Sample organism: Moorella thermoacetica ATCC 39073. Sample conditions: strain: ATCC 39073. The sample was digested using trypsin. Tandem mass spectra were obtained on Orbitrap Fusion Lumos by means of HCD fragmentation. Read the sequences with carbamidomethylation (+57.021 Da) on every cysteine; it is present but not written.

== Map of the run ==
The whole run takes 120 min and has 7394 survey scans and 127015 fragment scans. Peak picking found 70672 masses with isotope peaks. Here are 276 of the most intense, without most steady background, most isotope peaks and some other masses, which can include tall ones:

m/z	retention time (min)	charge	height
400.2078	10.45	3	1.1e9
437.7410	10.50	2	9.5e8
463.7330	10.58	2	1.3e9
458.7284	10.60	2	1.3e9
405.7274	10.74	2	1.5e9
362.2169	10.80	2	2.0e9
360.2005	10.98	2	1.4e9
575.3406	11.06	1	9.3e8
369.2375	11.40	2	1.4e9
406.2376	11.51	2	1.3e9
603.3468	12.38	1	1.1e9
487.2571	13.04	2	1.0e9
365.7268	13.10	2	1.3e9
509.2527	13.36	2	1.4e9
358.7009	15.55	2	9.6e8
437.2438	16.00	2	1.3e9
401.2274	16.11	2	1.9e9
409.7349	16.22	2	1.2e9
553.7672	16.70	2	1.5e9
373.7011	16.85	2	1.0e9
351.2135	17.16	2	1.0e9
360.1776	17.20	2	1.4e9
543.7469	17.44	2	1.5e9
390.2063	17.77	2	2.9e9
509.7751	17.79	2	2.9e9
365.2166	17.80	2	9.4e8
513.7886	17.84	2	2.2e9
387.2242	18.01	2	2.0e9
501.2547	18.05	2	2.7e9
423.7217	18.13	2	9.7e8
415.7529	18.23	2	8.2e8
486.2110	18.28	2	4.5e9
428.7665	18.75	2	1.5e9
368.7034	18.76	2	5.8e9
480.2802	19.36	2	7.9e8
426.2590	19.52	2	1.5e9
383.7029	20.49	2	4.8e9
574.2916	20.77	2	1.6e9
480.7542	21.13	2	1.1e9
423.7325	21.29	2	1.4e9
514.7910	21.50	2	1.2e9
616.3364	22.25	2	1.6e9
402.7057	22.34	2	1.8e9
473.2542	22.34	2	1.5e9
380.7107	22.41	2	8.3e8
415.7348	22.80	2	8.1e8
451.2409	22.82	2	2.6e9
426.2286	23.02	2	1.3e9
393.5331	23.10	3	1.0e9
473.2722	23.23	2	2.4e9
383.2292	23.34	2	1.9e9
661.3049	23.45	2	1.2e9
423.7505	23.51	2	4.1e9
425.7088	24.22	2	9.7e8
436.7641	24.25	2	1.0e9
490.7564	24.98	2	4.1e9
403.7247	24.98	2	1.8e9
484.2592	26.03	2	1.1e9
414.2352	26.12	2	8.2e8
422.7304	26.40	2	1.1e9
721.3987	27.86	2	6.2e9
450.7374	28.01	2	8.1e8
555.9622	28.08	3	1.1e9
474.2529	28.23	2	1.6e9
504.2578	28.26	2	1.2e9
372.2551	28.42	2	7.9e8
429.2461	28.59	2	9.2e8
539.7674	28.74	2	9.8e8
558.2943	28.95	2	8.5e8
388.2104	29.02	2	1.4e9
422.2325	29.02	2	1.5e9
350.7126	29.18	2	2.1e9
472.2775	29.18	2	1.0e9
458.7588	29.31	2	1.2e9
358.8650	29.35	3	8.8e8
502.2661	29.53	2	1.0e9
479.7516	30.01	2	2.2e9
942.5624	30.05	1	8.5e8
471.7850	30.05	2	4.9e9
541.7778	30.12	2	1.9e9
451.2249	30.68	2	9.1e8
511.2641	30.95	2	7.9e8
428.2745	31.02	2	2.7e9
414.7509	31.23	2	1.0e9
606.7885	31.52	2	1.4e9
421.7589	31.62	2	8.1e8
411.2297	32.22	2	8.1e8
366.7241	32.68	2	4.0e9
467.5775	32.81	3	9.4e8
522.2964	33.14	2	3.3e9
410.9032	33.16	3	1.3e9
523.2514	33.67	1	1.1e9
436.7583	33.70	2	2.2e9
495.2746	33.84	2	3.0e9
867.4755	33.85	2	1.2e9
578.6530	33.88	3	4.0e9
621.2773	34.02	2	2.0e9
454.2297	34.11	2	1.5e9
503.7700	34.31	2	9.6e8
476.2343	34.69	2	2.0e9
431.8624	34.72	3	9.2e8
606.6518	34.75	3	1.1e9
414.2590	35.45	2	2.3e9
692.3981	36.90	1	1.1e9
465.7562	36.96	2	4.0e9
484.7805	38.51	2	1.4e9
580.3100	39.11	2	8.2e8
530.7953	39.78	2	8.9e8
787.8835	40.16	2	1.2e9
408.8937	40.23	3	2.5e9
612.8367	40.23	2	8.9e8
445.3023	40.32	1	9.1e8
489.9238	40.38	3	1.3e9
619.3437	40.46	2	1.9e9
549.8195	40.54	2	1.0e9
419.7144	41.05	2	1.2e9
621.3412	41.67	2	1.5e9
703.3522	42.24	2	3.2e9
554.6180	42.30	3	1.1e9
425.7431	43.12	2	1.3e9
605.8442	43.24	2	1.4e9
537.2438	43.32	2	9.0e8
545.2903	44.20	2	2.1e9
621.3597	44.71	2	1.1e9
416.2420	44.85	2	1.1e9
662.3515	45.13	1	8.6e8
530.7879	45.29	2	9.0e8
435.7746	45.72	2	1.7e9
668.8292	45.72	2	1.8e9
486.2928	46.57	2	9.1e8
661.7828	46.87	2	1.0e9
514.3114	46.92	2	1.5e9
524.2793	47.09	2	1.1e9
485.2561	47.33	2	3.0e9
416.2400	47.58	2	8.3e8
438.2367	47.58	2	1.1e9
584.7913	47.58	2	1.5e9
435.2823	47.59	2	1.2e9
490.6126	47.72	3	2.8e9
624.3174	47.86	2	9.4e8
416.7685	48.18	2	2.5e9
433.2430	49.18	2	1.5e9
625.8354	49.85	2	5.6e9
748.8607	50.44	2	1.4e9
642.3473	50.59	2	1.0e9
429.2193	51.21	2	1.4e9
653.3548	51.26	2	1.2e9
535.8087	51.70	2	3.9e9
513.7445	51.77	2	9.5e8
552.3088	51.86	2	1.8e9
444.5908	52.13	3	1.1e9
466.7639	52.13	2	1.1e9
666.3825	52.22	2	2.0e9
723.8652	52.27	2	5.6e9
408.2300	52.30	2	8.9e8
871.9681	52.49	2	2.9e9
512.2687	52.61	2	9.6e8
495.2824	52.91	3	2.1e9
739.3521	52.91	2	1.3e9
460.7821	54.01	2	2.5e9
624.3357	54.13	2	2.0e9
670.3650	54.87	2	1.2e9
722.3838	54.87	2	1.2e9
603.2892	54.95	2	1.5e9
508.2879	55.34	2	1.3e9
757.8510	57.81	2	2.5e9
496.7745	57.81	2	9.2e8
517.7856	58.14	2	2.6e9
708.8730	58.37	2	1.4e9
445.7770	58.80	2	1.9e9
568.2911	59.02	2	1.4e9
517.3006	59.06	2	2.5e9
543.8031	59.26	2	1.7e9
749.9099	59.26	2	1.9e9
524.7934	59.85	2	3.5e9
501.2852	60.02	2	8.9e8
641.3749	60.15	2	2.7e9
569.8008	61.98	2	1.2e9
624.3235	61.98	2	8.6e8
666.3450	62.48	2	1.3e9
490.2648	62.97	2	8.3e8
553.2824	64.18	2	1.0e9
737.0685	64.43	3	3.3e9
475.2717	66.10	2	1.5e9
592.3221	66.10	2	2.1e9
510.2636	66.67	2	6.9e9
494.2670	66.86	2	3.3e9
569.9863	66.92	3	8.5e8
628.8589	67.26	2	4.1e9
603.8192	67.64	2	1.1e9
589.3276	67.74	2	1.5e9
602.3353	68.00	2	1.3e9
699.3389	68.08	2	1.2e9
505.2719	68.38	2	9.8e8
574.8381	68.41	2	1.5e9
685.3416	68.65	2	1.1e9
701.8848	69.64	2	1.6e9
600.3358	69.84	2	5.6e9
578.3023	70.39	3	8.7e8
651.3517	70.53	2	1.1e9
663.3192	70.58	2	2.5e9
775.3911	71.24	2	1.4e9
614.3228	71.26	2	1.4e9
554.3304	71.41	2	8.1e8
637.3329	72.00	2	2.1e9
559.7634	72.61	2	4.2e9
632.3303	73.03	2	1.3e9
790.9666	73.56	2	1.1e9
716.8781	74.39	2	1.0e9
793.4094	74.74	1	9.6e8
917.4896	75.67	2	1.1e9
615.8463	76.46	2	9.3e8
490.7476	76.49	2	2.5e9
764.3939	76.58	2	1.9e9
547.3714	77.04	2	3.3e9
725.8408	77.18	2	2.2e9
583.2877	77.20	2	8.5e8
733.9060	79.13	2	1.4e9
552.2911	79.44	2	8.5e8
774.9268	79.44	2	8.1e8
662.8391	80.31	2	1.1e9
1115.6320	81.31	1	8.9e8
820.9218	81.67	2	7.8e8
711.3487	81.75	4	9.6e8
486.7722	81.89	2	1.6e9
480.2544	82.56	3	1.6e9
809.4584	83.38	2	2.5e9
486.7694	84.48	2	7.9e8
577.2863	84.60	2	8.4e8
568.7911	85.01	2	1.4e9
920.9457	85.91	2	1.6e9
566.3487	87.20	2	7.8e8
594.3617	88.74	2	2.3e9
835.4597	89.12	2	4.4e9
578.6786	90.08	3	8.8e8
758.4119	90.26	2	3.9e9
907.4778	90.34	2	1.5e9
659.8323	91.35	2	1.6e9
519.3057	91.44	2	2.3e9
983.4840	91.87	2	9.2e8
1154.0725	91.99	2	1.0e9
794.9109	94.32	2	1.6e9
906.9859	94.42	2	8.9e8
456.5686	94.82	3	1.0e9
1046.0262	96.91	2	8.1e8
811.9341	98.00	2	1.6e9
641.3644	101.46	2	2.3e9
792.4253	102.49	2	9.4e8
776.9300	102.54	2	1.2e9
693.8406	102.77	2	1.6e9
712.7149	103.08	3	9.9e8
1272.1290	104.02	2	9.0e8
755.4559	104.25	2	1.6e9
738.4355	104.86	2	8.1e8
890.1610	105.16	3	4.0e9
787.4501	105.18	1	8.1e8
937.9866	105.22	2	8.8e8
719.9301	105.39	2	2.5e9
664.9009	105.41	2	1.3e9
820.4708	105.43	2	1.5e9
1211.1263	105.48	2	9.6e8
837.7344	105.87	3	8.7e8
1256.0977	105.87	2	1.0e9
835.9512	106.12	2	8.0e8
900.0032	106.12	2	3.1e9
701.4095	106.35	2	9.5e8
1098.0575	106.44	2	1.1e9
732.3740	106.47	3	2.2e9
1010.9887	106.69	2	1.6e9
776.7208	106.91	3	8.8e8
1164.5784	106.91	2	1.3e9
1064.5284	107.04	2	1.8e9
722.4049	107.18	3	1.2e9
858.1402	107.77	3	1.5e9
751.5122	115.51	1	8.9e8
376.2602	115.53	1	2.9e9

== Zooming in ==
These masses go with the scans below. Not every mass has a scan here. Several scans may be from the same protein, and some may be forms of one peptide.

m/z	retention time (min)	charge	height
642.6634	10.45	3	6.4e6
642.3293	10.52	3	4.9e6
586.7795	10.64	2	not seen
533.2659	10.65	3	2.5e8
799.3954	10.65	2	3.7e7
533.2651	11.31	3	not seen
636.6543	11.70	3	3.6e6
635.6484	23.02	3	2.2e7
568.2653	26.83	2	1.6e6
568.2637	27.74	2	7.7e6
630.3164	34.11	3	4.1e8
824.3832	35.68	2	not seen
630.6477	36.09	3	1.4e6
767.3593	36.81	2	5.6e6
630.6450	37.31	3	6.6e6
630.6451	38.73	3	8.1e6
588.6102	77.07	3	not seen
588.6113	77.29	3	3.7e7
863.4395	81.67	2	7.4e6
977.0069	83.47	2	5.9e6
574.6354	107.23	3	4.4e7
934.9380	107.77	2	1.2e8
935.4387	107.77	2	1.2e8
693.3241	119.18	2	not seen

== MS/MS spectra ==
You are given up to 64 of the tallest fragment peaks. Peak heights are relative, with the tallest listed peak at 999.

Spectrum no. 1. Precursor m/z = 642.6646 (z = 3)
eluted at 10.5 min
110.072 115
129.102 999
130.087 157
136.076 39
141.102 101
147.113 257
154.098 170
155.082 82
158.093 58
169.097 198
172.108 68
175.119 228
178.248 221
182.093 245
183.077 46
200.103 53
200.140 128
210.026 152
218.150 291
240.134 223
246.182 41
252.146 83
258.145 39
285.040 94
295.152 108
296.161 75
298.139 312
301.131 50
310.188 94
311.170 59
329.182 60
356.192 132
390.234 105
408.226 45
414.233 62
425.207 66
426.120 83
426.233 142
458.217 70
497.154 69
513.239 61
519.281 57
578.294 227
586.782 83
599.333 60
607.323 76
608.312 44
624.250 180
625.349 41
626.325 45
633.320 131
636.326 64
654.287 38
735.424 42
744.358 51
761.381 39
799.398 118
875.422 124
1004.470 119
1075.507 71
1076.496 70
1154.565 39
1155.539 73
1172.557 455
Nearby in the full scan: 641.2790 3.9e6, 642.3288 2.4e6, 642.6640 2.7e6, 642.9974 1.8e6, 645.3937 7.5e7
Fragment annotation:
129.102,y1-H2O
130.087,y1-NH3
147.113,y1
172.108,a2
182.093,b2-H2O
183.077,b2-NH3
200.103,b2
240.134,b5-NH3 2+
246.182,y2
298.139,PAE internal
310.188,b3-H2O
311.170,b3-NH3
329.182,AEK internal
390.234,y4
408.226,b4-NH3
426.233,KPAE internal
519.281,y5
586.782,y11 2+
607.323,b6-H2O
608.312,b6-NH3
633.320,y6
636.326,p-H2O 3+
654.287,PAENQN internal
735.424,b7-H2O
744.358,y7-NH3
761.381,y7
799.398,y15 2+
875.422,y8
1004.470,y9
1075.507,y10
1155.539,y11-NH3
1172.557,y11
Ranking: {"QAKPAEKPAENQNESGVK via the M+1 peak": 0.99}
Source protein: 4-hydroxy-3-methylbut-2-enyl diphosphate reductase (ispH, Q2RIU7)

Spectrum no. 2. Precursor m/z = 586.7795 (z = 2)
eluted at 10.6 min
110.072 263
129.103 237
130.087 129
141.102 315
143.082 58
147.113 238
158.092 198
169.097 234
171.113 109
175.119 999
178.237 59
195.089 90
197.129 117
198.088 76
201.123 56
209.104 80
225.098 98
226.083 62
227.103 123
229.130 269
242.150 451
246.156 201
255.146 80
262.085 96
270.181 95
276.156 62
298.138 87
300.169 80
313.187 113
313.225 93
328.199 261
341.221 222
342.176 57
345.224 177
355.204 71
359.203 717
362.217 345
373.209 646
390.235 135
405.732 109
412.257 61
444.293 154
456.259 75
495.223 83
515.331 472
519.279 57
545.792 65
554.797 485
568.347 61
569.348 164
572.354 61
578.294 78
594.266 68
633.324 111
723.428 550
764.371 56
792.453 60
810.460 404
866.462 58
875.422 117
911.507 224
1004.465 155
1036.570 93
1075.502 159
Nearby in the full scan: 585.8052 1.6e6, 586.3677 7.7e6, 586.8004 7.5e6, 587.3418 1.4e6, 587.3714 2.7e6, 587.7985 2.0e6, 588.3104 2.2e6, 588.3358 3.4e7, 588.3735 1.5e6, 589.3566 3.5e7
Fragment annotation:
129.103,y1-H2O
130.087,y1-NH3
141.102,a2
147.113,y1
169.097,b2
298.138,b3
373.209,y4-NH3
390.235,y4
519.279,y5
633.324,y6
875.422,y8
1004.465,y9
1075.502,y10
Ranking: {"PAENQNESGVK": 0.99}
Source protein: 4-hydroxy-3-methylbut-2-enyl diphosphate reductase (ispH, Q2RIU7)

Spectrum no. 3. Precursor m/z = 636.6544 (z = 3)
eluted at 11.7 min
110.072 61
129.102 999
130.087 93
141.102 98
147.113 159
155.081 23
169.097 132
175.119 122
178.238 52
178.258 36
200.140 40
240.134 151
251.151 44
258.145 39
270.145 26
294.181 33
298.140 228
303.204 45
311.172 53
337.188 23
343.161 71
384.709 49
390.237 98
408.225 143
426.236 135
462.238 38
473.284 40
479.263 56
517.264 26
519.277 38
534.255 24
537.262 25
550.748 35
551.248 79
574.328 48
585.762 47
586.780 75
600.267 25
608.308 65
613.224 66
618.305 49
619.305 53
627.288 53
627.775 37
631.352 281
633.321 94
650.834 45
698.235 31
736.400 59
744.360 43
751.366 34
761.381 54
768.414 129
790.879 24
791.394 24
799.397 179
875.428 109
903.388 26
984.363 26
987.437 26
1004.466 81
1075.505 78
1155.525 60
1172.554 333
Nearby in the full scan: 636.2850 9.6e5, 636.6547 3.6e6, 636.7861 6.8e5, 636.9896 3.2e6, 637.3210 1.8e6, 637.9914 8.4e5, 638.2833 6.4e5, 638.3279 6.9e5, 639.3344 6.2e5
Compared with scan 2, this peptide measures about 735.40 Da heavier. The peaks in common include scan 2's y1, y4, y5, y6, y8, y9 and y10.
Fragment annotation:
129.102,y1-H2O
130.087,y1-NH3
141.102,PA-CO internal
147.113,y1
155.081,a2
169.097,PA internal
200.140,AK internal
240.134,b5 2+
258.145,EK internal
298.140,PAE internal
303.204,y3
311.172,b3
390.237,y4
408.225,b4
426.236,KPAE internal
462.238,b5-NH3
479.263,b5
517.264,b10 2+
519.277,y5
586.780,y11 2+
608.308,b6
633.321,y6
650.834,y12 2+
736.400,b7
744.360,y7-NH3
761.381,y7
790.879,y15-NH3 2+
799.397,y15 2+
875.428,y8
987.437,y9-NH3
1004.466,y9
1075.505,y10
1155.525,y11-NH3
1172.554,y11
Ranking: {"[Gln->pyro-Glu]-QAKPAEKPAENQNESGVK": 0.99}
Source protein: 4-hydroxy-3-methylbut-2-enyl diphosphate reductase (ispH, Q2RIU7)

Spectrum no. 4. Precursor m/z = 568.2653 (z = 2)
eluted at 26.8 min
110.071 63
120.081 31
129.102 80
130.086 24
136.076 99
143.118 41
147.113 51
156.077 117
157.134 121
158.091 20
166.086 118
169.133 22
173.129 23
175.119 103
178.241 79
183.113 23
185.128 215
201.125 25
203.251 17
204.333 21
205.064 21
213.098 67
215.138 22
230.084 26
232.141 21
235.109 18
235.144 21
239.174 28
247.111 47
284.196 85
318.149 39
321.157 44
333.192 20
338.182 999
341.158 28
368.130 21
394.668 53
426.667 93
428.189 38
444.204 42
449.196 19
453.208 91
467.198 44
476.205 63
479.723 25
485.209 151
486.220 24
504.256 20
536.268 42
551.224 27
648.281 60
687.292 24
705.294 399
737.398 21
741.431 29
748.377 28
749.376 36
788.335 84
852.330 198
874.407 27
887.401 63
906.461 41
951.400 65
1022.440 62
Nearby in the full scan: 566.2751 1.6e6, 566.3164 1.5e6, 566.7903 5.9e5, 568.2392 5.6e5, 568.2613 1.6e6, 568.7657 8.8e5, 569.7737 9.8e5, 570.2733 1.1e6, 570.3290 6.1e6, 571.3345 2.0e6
Fragment annotation:
110.071,Imm-H
136.076,Imm-Y
156.077,y1
157.134,a2
185.128,b2
205.064,M[Oxidation]G internal
213.098,y2
247.111,VM[Oxidation] internal
284.196,b3
318.149,AVM[Oxidation] internal
341.158,y3
368.130,M[Oxidation]GY internal
394.668,y8-CH4SO 2+
426.667,y8 2+
428.189,y4
444.204,y9-CH4SO 2+
467.198,y5-H2O
476.205,y9 2+
485.209,y5
536.268,p-CH4SO 2+
687.292,y7-H2O
705.294,y7
788.335,y8-CH4SO
852.330,y8
887.401,y9-CH4SO
951.400,y9
1022.440,y10
Ranking: {"IAVM[Oxidation]GYGSQGH": 0.99}
Source protein: Ketol-acid reductoisomerase (NADP(+)) (ilvC, Q2RIS6)

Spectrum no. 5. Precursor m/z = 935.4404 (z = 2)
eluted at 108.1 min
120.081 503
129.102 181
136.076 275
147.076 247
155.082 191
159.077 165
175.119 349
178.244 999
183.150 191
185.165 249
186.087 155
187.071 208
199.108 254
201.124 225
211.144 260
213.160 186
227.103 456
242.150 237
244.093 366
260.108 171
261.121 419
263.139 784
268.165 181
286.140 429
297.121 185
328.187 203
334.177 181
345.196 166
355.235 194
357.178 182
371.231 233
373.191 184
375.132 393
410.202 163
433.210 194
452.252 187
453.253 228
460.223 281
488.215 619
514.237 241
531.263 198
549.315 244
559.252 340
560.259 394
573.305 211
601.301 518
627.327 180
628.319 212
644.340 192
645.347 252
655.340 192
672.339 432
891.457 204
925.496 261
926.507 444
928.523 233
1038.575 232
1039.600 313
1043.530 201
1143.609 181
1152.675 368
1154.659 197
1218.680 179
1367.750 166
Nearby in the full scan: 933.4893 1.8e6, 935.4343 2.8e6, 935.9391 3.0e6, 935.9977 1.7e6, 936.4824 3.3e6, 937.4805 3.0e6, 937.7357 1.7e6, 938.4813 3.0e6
Fragment annotation:
120.081,Imm-F
147.076,y1
244.093,y2-NH3
261.121,y2
286.140,b3
559.252,y5-H2O
560.259,y5-H2O isotope
Ranking: {"LGDLFGDLFEANQSTNQ via the M+1 peak": 0.50, "anything else": 0.50}
Source protein: 4-hydroxy-3-methylbut-2-enyl diphosphate reductase (ispH, Q2RIU7), if the peptide is right

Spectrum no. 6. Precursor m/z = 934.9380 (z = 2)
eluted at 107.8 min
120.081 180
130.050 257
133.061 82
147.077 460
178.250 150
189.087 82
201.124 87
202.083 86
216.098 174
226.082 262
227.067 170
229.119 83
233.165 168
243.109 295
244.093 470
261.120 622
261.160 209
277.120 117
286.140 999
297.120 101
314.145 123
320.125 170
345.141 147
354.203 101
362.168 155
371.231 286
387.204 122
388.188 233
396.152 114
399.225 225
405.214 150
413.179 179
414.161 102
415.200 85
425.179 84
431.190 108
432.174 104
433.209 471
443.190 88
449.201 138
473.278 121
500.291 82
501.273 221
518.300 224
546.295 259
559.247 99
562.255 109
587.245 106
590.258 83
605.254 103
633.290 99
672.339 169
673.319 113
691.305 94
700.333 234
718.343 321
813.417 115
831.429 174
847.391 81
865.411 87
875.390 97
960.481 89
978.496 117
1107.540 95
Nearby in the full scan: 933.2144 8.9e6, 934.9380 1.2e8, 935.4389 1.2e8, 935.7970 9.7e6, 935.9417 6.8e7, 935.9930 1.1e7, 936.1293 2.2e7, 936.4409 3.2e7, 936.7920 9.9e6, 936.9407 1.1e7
Fragment annotation:
120.081,Imm-F
130.050,y1-NH3
147.077,y1
189.087,ST internal
201.124,DL-CO internal
216.098,QS internal
229.119,DL internal
233.165,LF-CO internal
243.109,y2-H2O
244.093,y2-NH3
261.120,y2
261.160,LF internal
277.120,FE internal
286.140,b3
314.145,ANQ internal
320.125,FGD internal
345.141,y3-NH3
362.168,y3
371.231,a4
399.225,b4
431.190,y4-H2O
432.174,y4-NH3
433.209,GDLF internal
443.190,EANQ internal
449.201,y4
518.300,a5
546.295,b5
559.247,y5-H2O
691.305,y6
700.333,b7-H2O
718.343,b7
813.417,b8-H2O
831.429,b8
960.481,b9-H2O
978.496,b9
1107.540,b10
Ranking: {"LGDLFGDLFEANQSTNQ": 0.99}
Source protein: 4-hydroxy-3-methylbut-2-enyl diphosphate reductase (ispH, Q2RIU7)

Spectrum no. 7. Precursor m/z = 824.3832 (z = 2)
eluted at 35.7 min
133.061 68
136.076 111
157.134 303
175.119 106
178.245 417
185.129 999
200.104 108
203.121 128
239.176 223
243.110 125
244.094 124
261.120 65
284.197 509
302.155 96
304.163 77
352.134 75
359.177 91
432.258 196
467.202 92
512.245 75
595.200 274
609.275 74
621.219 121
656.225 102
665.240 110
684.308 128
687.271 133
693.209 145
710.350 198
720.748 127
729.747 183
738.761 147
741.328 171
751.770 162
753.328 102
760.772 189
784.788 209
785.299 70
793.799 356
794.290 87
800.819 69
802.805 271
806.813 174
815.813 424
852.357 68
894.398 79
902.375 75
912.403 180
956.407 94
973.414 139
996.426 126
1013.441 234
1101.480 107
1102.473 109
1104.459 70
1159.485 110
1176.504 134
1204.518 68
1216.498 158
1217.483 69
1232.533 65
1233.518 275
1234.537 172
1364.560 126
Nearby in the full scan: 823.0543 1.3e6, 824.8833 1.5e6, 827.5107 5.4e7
Compared with scan 4, the neutral mass is about 512.24 Da heavier. Shared peaks include scan 4's b2 and b3. Moved by the same mass: that scan's y8 to 1364.560 (y13 here).
Fragment annotation:
133.061,y1
136.076,Imm-Y
157.134,a2
185.129,b2
243.110,y2-H2O
244.094,y2-NH3
261.120,y2
284.197,b3
302.155,AVM internal
352.134,MGY internal
359.177,AVMG internal
684.308,y6
741.328,y7
852.357,y8-NH3
1013.441,y10
1159.485,y11-NH3
1176.504,y11
1216.498,y12-NH3
1233.518,y12
1364.560,y13
Ranking: {"IAVMGYGSQGHSQAQN": 0.99}
Source protein: Ketol-acid reductoisomerase (NADP(+)) (ilvC, Q2RIS6)

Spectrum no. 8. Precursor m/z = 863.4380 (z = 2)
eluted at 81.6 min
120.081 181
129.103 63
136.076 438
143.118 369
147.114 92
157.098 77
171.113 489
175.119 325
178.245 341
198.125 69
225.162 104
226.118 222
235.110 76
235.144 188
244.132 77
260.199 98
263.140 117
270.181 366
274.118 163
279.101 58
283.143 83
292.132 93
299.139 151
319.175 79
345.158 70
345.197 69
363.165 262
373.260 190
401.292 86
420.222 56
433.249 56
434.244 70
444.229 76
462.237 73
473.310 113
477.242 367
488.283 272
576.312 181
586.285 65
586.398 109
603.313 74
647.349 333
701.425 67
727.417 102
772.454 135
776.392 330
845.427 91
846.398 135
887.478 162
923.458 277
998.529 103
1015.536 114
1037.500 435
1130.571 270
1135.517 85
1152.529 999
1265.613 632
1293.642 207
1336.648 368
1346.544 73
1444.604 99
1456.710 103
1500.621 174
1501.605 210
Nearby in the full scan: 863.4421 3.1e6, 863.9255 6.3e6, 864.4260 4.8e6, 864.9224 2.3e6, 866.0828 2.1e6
Fragment annotation:
129.103,y1-H2O
136.076,Imm-Y
143.118,a2
147.114,y1
171.113,b2
260.199,y2
270.181,b3
433.249,b4
473.310,y4
586.398,y5
701.425,y6
772.454,y7
887.478,y8
998.529,y9-NH3
1015.536,y9
1130.571,y10
1293.642,y11
1456.710,y12
Ranking: {"AVVYYDQDADLNVLK": 0.99}
Source protein: Ketol-acid reductoisomerase (NADP(+)) (ilvC, Q2RIS6)

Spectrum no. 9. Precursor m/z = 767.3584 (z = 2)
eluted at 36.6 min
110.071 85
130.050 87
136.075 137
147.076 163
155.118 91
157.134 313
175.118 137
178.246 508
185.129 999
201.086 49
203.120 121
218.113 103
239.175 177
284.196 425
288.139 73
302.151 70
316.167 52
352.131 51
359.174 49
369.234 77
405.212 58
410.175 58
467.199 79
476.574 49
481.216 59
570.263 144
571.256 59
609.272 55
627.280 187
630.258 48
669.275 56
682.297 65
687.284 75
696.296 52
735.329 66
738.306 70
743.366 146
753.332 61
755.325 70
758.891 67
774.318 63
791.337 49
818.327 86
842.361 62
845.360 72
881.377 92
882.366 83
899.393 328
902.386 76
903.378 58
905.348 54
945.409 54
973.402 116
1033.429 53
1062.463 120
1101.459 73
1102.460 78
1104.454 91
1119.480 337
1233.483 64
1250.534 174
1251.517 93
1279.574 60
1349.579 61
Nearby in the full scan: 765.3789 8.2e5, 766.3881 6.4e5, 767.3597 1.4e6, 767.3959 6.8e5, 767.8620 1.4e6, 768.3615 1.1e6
Relative to scan 7, the neutral mass is about 114.05 Da lighter. Recurring here: scan 7's b2 and b3. Shifted by that mass: scan 7's y2 to 147.076 (y1 here), y6 to 570.263 (y5 here), y7 to 627.280 (y6 here), y10 to 899.393 (y9 here), y11 to 1062.463 (y10 here).
Fragment annotation:
110.071,Imm-H
130.050,y1-NH3
136.075,Imm-Y
147.076,y1
157.134,a2
185.129,b2
201.086,y2-NH3
218.113,y2
284.196,b3
288.139,VMG internal
302.151,AVM internal
352.131,MGY internal
359.174,AVMG internal
410.175,SQGH internal
570.263,y5
609.272,y6-H2O
627.280,y6
738.306,y7-NH3
842.361,y8
881.377,y9-H2O
882.366,y9-NH3
899.393,y9
1062.463,y10
1101.459,y11-H2O
1102.460,y11-NH3
1119.480,y11
1233.483,y12-NH3
1250.534,y12
1349.579,y13
Ranking: {"IAVMGYGSQGHSQAQ": 0.99}
Source protein: Ketol-acid reductoisomerase (NADP(+)) (ilvC, Q2RIS6)

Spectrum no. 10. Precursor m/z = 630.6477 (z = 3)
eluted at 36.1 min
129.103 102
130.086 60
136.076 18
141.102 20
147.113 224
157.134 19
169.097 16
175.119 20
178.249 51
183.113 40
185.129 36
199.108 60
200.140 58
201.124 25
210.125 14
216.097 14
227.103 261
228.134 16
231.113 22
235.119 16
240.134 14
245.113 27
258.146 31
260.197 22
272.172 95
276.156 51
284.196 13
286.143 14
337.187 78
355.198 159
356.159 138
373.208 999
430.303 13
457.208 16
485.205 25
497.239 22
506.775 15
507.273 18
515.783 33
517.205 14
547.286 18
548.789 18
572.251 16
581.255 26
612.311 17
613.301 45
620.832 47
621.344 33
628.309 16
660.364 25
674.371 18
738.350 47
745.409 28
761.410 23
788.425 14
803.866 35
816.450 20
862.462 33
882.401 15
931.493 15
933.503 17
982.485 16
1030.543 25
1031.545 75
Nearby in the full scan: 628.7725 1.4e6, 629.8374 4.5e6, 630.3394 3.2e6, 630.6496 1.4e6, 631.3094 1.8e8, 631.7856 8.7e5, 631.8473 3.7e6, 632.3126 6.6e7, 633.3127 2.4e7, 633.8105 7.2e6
Against scan 4, this peptide measures about 754.41 Da heavier. Recurring here: that scan's b2 and b3. Moved by the same mass, divided by the ion's charge: scan 4's y8 2+ to 803.866 (y15 2+ here).
Fragment annotation:
129.103,y1-H2O
130.086,y1-NH3
136.076,Imm-Y
147.113,y1
157.134,a2
185.129,b2
260.197,y2
284.196,b3
628.309,y12 2+
738.350,y14 2+
788.425,y7
803.866,y15 2+
Ranking: {"IAVMGYGSQ[Deamidated]GHSQAQNLK": 0.60, "IAVMGYGSQGHSQAQN[Deamidated]LK": 0.10, "anything else": 0.30}
Source protein: Ketol-acid reductoisomerase (NADP(+)) (ilvC, Q2RIS6), if the peptide is right

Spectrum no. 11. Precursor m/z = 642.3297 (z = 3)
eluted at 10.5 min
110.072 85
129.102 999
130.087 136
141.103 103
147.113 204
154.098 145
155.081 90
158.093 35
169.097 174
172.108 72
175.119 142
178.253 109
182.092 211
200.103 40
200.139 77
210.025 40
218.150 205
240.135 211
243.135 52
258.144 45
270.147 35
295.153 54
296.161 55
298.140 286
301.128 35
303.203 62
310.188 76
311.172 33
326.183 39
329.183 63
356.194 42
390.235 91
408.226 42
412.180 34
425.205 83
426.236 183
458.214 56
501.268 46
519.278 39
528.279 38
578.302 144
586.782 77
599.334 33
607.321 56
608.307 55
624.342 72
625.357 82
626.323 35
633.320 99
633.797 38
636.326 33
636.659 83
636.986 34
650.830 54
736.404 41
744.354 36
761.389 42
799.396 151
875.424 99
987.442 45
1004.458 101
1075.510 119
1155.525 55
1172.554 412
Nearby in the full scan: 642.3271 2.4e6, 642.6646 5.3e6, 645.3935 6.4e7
Compared with scan 3, this peptide measures about 17.03 Da heavier. Recurring here: scan 3's y6, y8, y9, y10, y11, y11 2+, y12 2+ and y15 2+.
Fragment annotation:
129.102,y1-H2O
130.087,y1-NH3
141.103,PA-CO internal
147.113,y1
169.097,PA internal
172.108,a2
182.092,b2-H2O
200.103,b2
200.139,AK internal
240.135,b5-NH3 2+
258.144,EK internal
298.140,PAE internal
303.203,y3
310.188,b3-H2O
311.172,b3-NH3
329.183,AEK internal
390.235,y4
408.226,b4-NH3
412.180,PAEN internal
426.236,KPAE internal
501.268,y5-H2O
519.278,y5
586.782,y11 2+
607.321,b6-H2O
608.307,b6-NH3
633.320,y6
636.326,p-H2O 3+
636.659,p-NH3 3+
650.830,y12 2+
736.404,b7-NH3
744.354,y7-NH3
799.396,y15 2+
875.424,y8
987.442,y9-NH3
1004.458,y9
1075.510,y10
1155.525,y11-NH3
1172.554,y11
Ranking: {"QAKPAEKPAENQNESGVK": 0.99}
Source protein: 4-hydroxy-3-methylbut-2-enyl diphosphate reductase (ispH, Q2RIU7)

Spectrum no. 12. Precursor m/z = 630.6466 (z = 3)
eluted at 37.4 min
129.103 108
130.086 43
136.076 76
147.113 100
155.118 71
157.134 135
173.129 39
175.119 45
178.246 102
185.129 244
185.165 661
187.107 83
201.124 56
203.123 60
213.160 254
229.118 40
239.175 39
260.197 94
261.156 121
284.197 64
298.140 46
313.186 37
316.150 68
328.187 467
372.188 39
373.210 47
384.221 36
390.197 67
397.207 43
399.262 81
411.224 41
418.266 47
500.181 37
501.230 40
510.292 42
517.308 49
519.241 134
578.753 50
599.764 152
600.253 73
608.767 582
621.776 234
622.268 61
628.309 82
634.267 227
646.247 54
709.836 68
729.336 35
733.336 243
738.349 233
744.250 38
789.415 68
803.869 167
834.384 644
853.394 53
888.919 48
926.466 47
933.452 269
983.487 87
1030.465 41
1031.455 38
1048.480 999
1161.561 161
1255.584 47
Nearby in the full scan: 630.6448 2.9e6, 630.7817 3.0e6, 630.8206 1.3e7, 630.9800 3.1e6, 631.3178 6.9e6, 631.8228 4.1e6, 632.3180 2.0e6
Relative to scan 7, this peptide measures about 242.17 Da heavier. The peaks in common include that scan's b2 and b3. Moved by the same mass: that scan's y6 to 926.466 (y8 here), y7 to 983.487 (y9 here), y10 to 1255.584 (y12 here).
Fragment annotation:
129.103,y1-H2O
130.086,y1-NH3
136.076,Imm-Y
147.113,y1
157.134,a2
185.129,b2
260.197,y2
284.197,b3
628.309,y12 2+
709.836,y13 2+
729.336,y14-H2O 2+
738.349,y14 2+
789.415,y7
803.869,y15 2+
853.394,y16 2+
888.919,y17 2+
926.466,y8
983.487,y9
1255.584,y12
Ranking: {"IAVMGYGSQGHSQAQN[Deamidated]LK": 0.60, "IAVMGYGSQGHSQAQ[Deamidated]NLK": 0.15, "IAVMGYGSQGHSQ[Deamidated]AQNLK": 0.15}
Source protein: Ketol-acid reductoisomerase (NADP(+)) (ilvC, Q2RIS6)

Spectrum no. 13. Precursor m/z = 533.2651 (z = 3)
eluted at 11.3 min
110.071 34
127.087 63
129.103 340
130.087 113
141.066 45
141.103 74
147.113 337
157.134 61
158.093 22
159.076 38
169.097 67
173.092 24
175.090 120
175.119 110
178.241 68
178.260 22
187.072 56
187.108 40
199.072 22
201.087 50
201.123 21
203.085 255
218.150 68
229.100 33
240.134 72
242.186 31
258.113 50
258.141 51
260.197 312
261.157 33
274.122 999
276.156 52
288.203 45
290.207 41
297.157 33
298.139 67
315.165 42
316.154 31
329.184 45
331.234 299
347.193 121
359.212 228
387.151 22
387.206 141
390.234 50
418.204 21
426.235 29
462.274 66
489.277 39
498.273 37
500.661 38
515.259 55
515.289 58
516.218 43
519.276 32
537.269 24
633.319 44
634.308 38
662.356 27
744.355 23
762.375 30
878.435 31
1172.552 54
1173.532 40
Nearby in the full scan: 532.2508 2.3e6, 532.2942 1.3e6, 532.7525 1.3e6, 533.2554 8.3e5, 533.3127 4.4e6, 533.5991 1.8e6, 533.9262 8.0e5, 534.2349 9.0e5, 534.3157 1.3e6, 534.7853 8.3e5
Against scan 11, the neutral mass is about 327.19 Da lighter. The peaks in common include scan 11's y1, y4, y5, y6 and y11.
Fragment annotation:
129.103,y1-H2O
130.087,y1-NH3
141.103,a2
147.113,y1
169.097,b2
187.108,y4-NH3 2+
298.139,b3
390.234,y4
426.235,b4
519.276,y5
633.319,y6
744.355,y7-NH3
1172.552,y11
Ranking: {"PAEKPAENQNESGVK": 0.99}
Source protein: 4-hydroxy-3-methylbut-2-enyl diphosphate reductase (ispH, Q2RIU7)

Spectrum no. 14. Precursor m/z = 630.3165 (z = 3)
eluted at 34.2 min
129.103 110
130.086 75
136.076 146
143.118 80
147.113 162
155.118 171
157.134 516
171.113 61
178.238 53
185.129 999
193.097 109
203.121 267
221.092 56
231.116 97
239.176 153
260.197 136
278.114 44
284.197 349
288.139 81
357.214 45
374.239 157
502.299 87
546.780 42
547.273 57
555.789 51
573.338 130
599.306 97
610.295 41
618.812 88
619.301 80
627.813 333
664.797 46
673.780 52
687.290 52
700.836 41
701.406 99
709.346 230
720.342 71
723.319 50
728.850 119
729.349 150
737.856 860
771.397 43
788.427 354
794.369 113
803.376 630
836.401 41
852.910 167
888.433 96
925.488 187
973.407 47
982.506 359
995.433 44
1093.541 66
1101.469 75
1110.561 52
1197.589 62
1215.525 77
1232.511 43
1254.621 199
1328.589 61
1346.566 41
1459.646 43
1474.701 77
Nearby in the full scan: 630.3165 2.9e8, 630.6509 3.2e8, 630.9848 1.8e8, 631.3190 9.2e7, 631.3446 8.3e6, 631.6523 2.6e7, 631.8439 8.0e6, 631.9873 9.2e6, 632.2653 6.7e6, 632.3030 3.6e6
Relative to scan 7, this peptide measures about 241.18 Da heavier. The peaks in common include that scan's b2 and b3. Moved by the same mass: scan 7's y1 to 374.239 (y3 here), y2 to 502.299 (y4 here), y6 to 925.488 (y8 here), y7 to 982.506 (y9 here), y10 to 1254.621 (y12 here).
Fragment annotation:
129.103,y1-H2O
130.086,y1-NH3
136.076,Imm-Y
143.118,AV-CO internal
147.113,y1
157.134,a2
171.113,AV internal
185.129,b2
193.097,GY-CO internal
203.121,VM-CO internal
221.092,GY internal
231.116,VM internal
260.197,y2
278.114,GYG internal
284.197,b3
288.139,VMG internal
357.214,y3-NH3
374.239,y3
502.299,y4
546.780,y10-H2O 2+
547.273,y10-NH3 2+
555.789,y10 2+
573.338,y5
599.306,y11 2+
618.812,y12-H2O 2+
619.301,y12-NH3 2+
627.813,y12 2+
700.836,y13-NH3 2+
709.346,y13 2+
728.850,y14-H2O 2+
729.349,y14-NH3 2+
737.856,y14 2+
771.397,y7-NH3
788.427,y7
794.369,y15-H2O 2+
803.376,y15 2+
852.910,y16 2+
888.433,y17 2+
925.488,y8
982.506,y9
1093.541,y10-NH3
1110.561,y10
1197.589,y11
1254.621,y12
1474.701,y14
Ranking: {"IAVMGYGSQGHSQAQNLK": 0.99}
Source protein: Ketol-acid reductoisomerase (NADP(+)) (ilvC, Q2RIS6)

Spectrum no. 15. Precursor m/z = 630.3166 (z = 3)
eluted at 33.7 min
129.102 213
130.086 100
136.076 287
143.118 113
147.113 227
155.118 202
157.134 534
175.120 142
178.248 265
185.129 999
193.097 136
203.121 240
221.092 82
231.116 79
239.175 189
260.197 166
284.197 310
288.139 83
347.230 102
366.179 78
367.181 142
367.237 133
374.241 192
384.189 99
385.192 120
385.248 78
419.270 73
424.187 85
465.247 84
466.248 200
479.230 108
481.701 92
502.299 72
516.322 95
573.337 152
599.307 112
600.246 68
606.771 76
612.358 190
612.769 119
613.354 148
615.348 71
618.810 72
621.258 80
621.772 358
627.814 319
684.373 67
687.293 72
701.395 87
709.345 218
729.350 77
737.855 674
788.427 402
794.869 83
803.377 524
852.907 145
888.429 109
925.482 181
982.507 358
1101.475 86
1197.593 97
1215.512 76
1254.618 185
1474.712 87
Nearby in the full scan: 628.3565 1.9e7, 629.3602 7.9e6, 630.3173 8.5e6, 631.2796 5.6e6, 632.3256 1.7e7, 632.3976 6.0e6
The same precursor as scan 14 and at about the same time. Shared peaks include that scan's y12, y12 2+, y13 2+, y14, y14 2+, y15 2+, y16 2+ and y17 2+.
Fragment annotation:
129.102,y1-H2O
130.086,y1-NH3
136.076,Imm-Y
147.113,y1
157.134,a2
185.129,b2
193.097,GY-CO internal
203.121,VM-CO internal
221.092,GY internal
231.116,VM internal
260.197,y2
284.197,b3
288.139,VMG internal
374.241,y3
502.299,y4
573.337,y5
599.307,y11 2+
618.810,y12-H2O 2+
627.814,y12 2+
684.373,y6-NH3
701.395,y6
709.345,y13 2+
729.350,y14-NH3 2+
737.855,y14 2+
788.427,y7
794.869,y15-NH3 2+
803.377,y15 2+
852.907,y16 2+
888.429,y17 2+
925.482,y8
982.507,y9
1197.593,y11
1254.618,y12
1474.712,y14
Ranking: {"IAVMGYGSQGHSQAQNLK": 0.99}
Source protein: Ketol-acid reductoisomerase (NADP(+)) (ilvC, Q2RIS6)

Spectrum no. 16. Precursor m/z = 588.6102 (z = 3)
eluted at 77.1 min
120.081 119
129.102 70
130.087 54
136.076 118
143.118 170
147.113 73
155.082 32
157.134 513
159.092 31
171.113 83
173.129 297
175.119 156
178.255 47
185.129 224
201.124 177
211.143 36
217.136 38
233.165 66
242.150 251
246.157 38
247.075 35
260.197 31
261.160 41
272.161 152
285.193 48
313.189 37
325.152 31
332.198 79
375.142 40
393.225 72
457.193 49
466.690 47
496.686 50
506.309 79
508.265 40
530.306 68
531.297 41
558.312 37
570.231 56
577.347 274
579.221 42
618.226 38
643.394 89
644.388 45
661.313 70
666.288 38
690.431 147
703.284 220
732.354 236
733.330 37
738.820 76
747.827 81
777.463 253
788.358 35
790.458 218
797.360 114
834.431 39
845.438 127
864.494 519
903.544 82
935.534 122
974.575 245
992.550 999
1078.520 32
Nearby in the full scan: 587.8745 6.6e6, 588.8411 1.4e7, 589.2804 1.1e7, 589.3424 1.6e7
Fragment annotation:
129.102,y1-H2O
130.087,y1-NH3
136.076,Imm-Y
143.118,a2
147.113,y1
171.113,b2
260.197,y2
666.288,y11 2+
738.820,y12-H2O 2+
747.827,y12 2+
788.358,y13-H2O 2+
797.360,y13 2+
Ranking: {"AVVYYDQDADLNVLK with a calcium ion in place of two protons (+37.947 Da); the site is not settled": 0.40, "anything else": 0.60}
Source protein: Ketol-acid reductoisomerase (NADP(+)) (ilvC, Q2RIS6), if the peptide is right

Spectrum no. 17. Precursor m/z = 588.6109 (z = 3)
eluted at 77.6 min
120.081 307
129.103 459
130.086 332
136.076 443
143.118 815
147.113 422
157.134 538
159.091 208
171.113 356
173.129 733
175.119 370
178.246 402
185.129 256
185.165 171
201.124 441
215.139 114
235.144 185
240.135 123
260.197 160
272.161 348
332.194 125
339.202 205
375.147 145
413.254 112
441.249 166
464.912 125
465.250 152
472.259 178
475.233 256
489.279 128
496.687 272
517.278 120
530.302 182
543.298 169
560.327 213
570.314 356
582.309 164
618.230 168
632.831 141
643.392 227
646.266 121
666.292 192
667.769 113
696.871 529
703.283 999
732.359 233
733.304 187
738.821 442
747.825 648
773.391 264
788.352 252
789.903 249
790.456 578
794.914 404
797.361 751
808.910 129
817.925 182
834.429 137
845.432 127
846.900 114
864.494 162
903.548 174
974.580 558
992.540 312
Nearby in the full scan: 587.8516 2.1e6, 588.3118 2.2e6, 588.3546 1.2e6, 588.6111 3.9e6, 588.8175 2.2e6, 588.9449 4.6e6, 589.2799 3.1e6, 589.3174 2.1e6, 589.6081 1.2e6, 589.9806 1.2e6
Fragment annotation:
129.103,y1-H2O
130.086,y1-NH3
136.076,Imm-Y
143.118,a2
147.113,y1
171.113,b2
260.197,y2
666.292,y11 2+
738.821,y12-H2O 2+
747.825,y12 2+
788.352,y13-H2O 2+
797.361,y13 2+
846.900,y14 2+
Ranking: {"AVVYYDQDADLNVLK + a calcium ion in place of two protons (+37.947 Da) (site open)": 0.40, "anything else": 0.60}
Source protein: Ketol-acid reductoisomerase (NADP(+)) (ilvC, Q2RIS6), if the peptide is right

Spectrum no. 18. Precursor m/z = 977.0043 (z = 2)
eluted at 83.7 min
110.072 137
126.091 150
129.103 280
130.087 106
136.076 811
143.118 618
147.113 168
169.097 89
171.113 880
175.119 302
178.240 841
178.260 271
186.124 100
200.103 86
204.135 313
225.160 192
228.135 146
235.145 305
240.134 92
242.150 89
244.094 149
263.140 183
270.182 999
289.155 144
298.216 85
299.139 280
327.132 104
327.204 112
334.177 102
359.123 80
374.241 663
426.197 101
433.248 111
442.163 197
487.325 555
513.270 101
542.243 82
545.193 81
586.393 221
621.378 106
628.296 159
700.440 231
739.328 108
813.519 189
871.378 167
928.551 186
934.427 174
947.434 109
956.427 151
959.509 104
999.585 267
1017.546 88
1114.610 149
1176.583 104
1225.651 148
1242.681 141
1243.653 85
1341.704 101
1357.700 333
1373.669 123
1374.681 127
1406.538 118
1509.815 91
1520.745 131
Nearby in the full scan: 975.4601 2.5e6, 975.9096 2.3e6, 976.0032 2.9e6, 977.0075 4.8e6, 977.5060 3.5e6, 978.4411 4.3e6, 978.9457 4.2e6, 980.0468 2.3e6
Relative to scan 8, the neutral mass is about 227.13 Da heavier. The peaks in common include that scan's b2, b3, b4 and y1. Moved by the same mass: scan 8's y2 to 487.325 (y4 here), y4 to 700.440 (y6 here), y5 to 813.519 (y7 here), y6 to 928.551 (y8 here), y7 to 999.585 (y9 here).
Fragment annotation:
126.091,Imm-K(ac)-NH3
129.103,y1-H2O
130.087,y1-NH3
136.076,Imm-Y
143.118,a2
147.113,y1
171.113,b2
186.124,y2-H2O
204.135,y2
228.135,LN internal
235.145,VY-CO internal
244.094,DQ internal
263.140,VY internal
270.182,b3
327.204,LNV internal
359.123,DQD internal
374.241,y3
433.248,b4
442.163,YYD internal
487.325,y4
586.393,y5
700.440,y6
813.519,y7
928.551,y8
999.585,y9
1114.610,y10
1225.651,y11-NH3
1242.681,y11
1357.700,y12
1520.745,y13
Ranking: {"AVVYYDQDADLNVLK[Acetyl]GK": 0.90}
Source protein: Ketol-acid reductoisomerase (NADP(+)) (ilvC, Q2RIS6)

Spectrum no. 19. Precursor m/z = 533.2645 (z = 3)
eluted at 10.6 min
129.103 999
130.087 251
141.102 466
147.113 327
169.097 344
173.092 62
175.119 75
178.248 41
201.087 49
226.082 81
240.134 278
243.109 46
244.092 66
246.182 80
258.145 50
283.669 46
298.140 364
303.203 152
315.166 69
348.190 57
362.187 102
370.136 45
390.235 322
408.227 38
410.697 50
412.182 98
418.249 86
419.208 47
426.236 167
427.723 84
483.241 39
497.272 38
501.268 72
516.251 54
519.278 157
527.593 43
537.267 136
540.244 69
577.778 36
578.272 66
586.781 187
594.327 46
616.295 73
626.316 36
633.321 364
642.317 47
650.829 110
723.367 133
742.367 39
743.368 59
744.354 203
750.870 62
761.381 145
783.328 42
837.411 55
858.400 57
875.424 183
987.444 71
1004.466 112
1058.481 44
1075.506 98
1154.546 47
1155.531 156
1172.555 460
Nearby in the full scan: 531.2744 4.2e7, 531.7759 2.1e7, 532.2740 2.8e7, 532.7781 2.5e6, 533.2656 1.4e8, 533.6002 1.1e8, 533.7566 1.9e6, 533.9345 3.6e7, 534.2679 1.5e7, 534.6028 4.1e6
The same precursor as scan 13. Recurring here: that scan's b2, b3, b4, y1, y4, y5, y6 and y11.
Fragment annotation:
129.103,y1-H2O
130.087,y1-NH3
141.102,a2
147.113,y1
169.097,b2
173.092,AE-CO internal
201.087,AE internal
226.082,EN-H2O internal
240.134,EK-H2O internal
243.109,NQ internal
244.092,EN internal
246.182,y2
258.145,EK internal
298.140,b3
303.203,y3
362.187,b7 2+
390.235,y4
408.227,b4-H2O
410.697,b8-NH3 2+
412.182,PAEN internal
419.208,b8 2+
426.236,b4
483.241,b9 2+
501.268,y5-H2O
519.278,y5
527.593,p-NH3 3+
540.244,PAENQ internal
577.778,y11-H2O 2+
578.272,y11-NH3 2+
586.781,y11 2+
594.327,b6
616.295,y6-NH3
633.321,y6
642.317,y12-NH3 2+
650.829,y12 2+
723.367,b7
743.368,y7-H2O
744.354,y7-NH3
750.870,y14 2+
761.381,y7
837.411,b8
858.400,y8-NH3
875.424,y8
987.444,y9-NH3
1004.466,y9
1058.481,y10-NH3
1075.506,y10
1154.546,y11-H2O
1155.531,y11-NH3
1172.555,y11
Ranking: {"PAEKPAENQNESGVK": 0.99}
Source protein: 4-hydroxy-3-methylbut-2-enyl diphosphate reductase (ispH, Q2RIU7)

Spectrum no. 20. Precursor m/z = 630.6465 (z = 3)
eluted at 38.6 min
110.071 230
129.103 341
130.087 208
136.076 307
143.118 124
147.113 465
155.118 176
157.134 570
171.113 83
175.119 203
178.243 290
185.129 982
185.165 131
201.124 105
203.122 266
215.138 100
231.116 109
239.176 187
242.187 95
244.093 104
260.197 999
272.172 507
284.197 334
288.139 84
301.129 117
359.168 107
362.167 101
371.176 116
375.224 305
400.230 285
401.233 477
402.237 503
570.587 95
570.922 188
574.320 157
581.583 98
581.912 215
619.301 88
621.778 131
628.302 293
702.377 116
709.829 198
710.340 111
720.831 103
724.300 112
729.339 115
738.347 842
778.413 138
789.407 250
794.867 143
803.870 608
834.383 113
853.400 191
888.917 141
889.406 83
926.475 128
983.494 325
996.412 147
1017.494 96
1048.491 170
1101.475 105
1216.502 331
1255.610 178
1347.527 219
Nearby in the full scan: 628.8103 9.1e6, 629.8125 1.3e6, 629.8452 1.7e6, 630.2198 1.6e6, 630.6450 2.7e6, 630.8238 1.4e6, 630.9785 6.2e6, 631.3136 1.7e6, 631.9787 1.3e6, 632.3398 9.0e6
Compared with scan 15, the neutral mass is about 0.99 Da heavier. The peaks in common include scan 15's b2, b3, y1 and y2. Shifted by that mass: that scan's y3 to 375.224, y5 to 574.320, y6 to 702.377, y7 to 789.407, y8 to 926.475.
Fragment annotation:
110.071,Imm-H
129.103,y1-H2O
130.087,y1-NH3
136.076,Imm-Y
143.118,AV-CO internal
147.113,y1
157.134,a2
171.113,AV internal
185.129,b2
203.122,VM-CO internal
231.116,VM internal
242.187,y2-H2O
244.093,QN[Deamidated] internal
260.197,y2
284.197,b3
288.139,VMG internal
375.224,y3
574.320,y5
619.301,y12-H2O 2+
628.302,y12 2+
702.377,y6
709.829,y13 2+
729.339,y14-H2O 2+
738.347,y14 2+
789.407,y7
794.867,y15-H2O 2+
803.870,y15 2+
853.400,y16 2+
888.917,y17 2+
926.475,y8
983.494,y9
1255.610,y12
Ranking: {"IAVMGYGSQGHSQAQN[Deamidated]LK": 0.99}
Source protein: Ketol-acid reductoisomerase (NADP(+)) (ilvC, Q2RIS6)

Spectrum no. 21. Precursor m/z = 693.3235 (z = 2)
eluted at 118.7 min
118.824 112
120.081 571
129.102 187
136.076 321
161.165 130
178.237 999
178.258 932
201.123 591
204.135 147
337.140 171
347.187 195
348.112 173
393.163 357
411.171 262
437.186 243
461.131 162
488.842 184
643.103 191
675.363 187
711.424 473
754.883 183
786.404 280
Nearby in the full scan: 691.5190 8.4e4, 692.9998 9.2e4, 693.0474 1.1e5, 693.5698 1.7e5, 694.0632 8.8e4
Fragment annotation: -
Ranking: no peptide assigned

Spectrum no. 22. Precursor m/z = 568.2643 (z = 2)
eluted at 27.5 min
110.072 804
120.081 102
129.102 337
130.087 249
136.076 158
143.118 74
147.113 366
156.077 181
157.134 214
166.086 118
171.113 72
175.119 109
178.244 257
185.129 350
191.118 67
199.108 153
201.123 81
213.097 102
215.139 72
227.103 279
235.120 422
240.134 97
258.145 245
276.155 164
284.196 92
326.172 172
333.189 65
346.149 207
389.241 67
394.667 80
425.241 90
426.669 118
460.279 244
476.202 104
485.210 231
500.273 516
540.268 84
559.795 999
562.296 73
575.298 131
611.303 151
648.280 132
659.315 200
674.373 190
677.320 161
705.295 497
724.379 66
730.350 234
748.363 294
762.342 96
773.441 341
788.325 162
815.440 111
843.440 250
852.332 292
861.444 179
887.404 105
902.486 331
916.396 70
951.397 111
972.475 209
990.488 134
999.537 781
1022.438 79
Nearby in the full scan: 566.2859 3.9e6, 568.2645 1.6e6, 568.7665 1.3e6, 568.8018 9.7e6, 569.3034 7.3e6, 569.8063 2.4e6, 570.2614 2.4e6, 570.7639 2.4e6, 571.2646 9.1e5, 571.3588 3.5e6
Same precursor as scan 4. Shared peaks include scan 4's y2, y5, y7, y8, y8 2+, y9, y9 2+ and y10.
Fragment annotation:
110.072,Imm-H
136.076,Imm-Y
156.077,y1
157.134,a2
185.129,b2
213.097,y2
284.196,b3
394.667,y8-CH4SO 2+
426.669,y8 2+
476.202,y9 2+
485.210,y5
648.280,y6
705.295,y7
852.332,y8
887.404,y9-CH4SO
951.397,y9
1022.438,y10
Ranking: {"IAVM[Oxidation]GYGSQGH": 0.99}
Source protein: Ketol-acid reductoisomerase (NADP(+)) (ilvC, Q2RIS6)

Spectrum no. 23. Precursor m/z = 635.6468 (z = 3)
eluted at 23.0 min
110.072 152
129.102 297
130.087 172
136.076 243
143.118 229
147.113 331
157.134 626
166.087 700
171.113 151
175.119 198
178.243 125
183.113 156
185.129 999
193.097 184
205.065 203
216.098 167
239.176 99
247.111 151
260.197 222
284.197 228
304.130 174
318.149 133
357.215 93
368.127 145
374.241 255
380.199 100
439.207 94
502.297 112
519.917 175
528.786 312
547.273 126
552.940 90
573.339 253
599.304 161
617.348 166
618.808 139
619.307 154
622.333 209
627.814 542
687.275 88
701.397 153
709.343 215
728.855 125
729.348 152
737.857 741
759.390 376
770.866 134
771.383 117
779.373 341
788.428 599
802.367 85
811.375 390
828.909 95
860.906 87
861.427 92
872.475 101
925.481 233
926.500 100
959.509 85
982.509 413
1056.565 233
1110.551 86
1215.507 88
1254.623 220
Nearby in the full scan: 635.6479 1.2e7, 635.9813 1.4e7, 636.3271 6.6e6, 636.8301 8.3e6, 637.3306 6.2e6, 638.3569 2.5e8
Against scan 15, this peptide measures about 15.99 Da heavier. Shared peaks include scan 15's y7, y8, y9, y11 2+, y12, y12 2+, y13 2+ and y14 2+. Shifted by that mass, divided by the ion's charge: that scan's y15 2+ to 811.375, y16 2+ to 860.906.
Fragment annotation:
110.072,Imm-H
129.102,y1-H2O
130.087,y1-NH3
136.076,Imm-Y
143.118,AV-CO internal
147.113,y1
157.134,a2
171.113,AV internal
185.129,b2
205.065,M[Oxidation]G internal
216.098,SQ internal
247.111,VM[Oxidation] internal
260.197,y2
284.197,b3
318.149,AVM[Oxidation] internal
357.215,y3-NH3
368.127,M[Oxidation]GY internal
374.241,y3
502.297,y4
547.273,y10-NH3 2+
573.339,y5
599.304,y11 2+
618.808,y12-H2O 2+
619.307,y12-NH3 2+
627.814,y12 2+
701.397,y6
709.343,y13 2+
728.855,y14-H2O 2+
729.348,y14-NH3 2+
737.857,y14 2+
779.373,y15-CH4SO 2+
788.428,y7
802.367,y15-H2O 2+
811.375,y15 2+
828.909,y16-CH4SO 2+
860.906,y16 2+
925.481,y8
982.509,y9
1254.623,y12
Ranking: {"IAVM[Oxidation]GYGSQGHSQAQNLK": 0.99}
Source protein: Ketol-acid reductoisomerase (NADP(+)) (ilvC, Q2RIS6)

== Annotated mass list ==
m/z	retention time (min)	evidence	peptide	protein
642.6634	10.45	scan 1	QAKPAEKPAENQNESGVK via the M+1 peak	ispH
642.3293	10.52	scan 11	QAKPAEKPAENQNESGVK	ispH
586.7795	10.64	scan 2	PAENQNESGVK	ispH
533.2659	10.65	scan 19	PAEKPAENQNESGVK	ispH
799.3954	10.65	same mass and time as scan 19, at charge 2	PAEKPAENQNESGVK	ispH
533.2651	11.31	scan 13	PAEKPAENQNESGVK	ispH
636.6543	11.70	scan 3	[Gln->pyro-Glu]-QAKPAEKPAENQNESGVK	ispH
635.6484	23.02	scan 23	IAVM[Oxidation]GYGSQGHSQAQNLK	ilvC
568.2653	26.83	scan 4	IAVM[Oxidation]GYGSQGH	ilvC
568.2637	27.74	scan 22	IAVM[Oxidation]GYGSQGH	ilvC
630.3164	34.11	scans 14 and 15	IAVMGYGSQGHSQAQNLK	ilvC
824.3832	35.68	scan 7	IAVMGYGSQGHSQAQN	ilvC
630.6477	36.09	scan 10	IAVMGYGSQ[Deamidated]GHSQAQNLK (uncertain)	ilvC, if the peptide is right
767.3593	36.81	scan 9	IAVMGYGSQGHSQAQ	ilvC
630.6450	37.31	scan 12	IAVMGYGSQGHSQAQN[Deamidated]LK (site uncertain)	ilvC
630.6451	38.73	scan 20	IAVMGYGSQGHSQAQN[Deamidated]LK	ilvC
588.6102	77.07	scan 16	AVVYYDQDADLNVLK plus a calcium ion in place of two protons (+37.947 Da), site not determined (only a guess)	ilvC, if the peptide is right
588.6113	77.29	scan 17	AVVYYDQDADLNVLK and a calcium ion in place of two protons (+37.947 Da), position not fixed by the fragments (only a guess)	ilvC, if the peptide is right
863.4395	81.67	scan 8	AVVYYDQDADLNVLK	ilvC
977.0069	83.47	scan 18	AVVYYDQDADLNVLK[Acetyl]GK	ilvC
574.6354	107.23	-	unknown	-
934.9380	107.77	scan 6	LGDLFGDLFEANQSTNQ	ispH
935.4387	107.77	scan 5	LGDLFGDLFEANQSTNQ via the M+1 peak (only a guess)	ispH, if the peptide is right
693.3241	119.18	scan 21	unknown	-

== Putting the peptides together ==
- Scans 1, 2, 3, 6, 11, 13 and 19: 4 peptides of 4-hydroxy-3-methylbut-2-enyl diphosphate reductase (ispH, Q2RIU7). These scans cover residues 702-736 of its 736 residues. Scan 5 may belong here too.
- Scans 4, 7, 8, 9, 12, 14, 15, 18, 20, 22 and 23: 6 peptides of Ketol-acid reductoisomerase (NADP(+)) (ilvC, Q2RIS6). These scans cover residues 2-18 and 20-37 of its 330 residues. Scans 10, 16 and 17 may belong here too.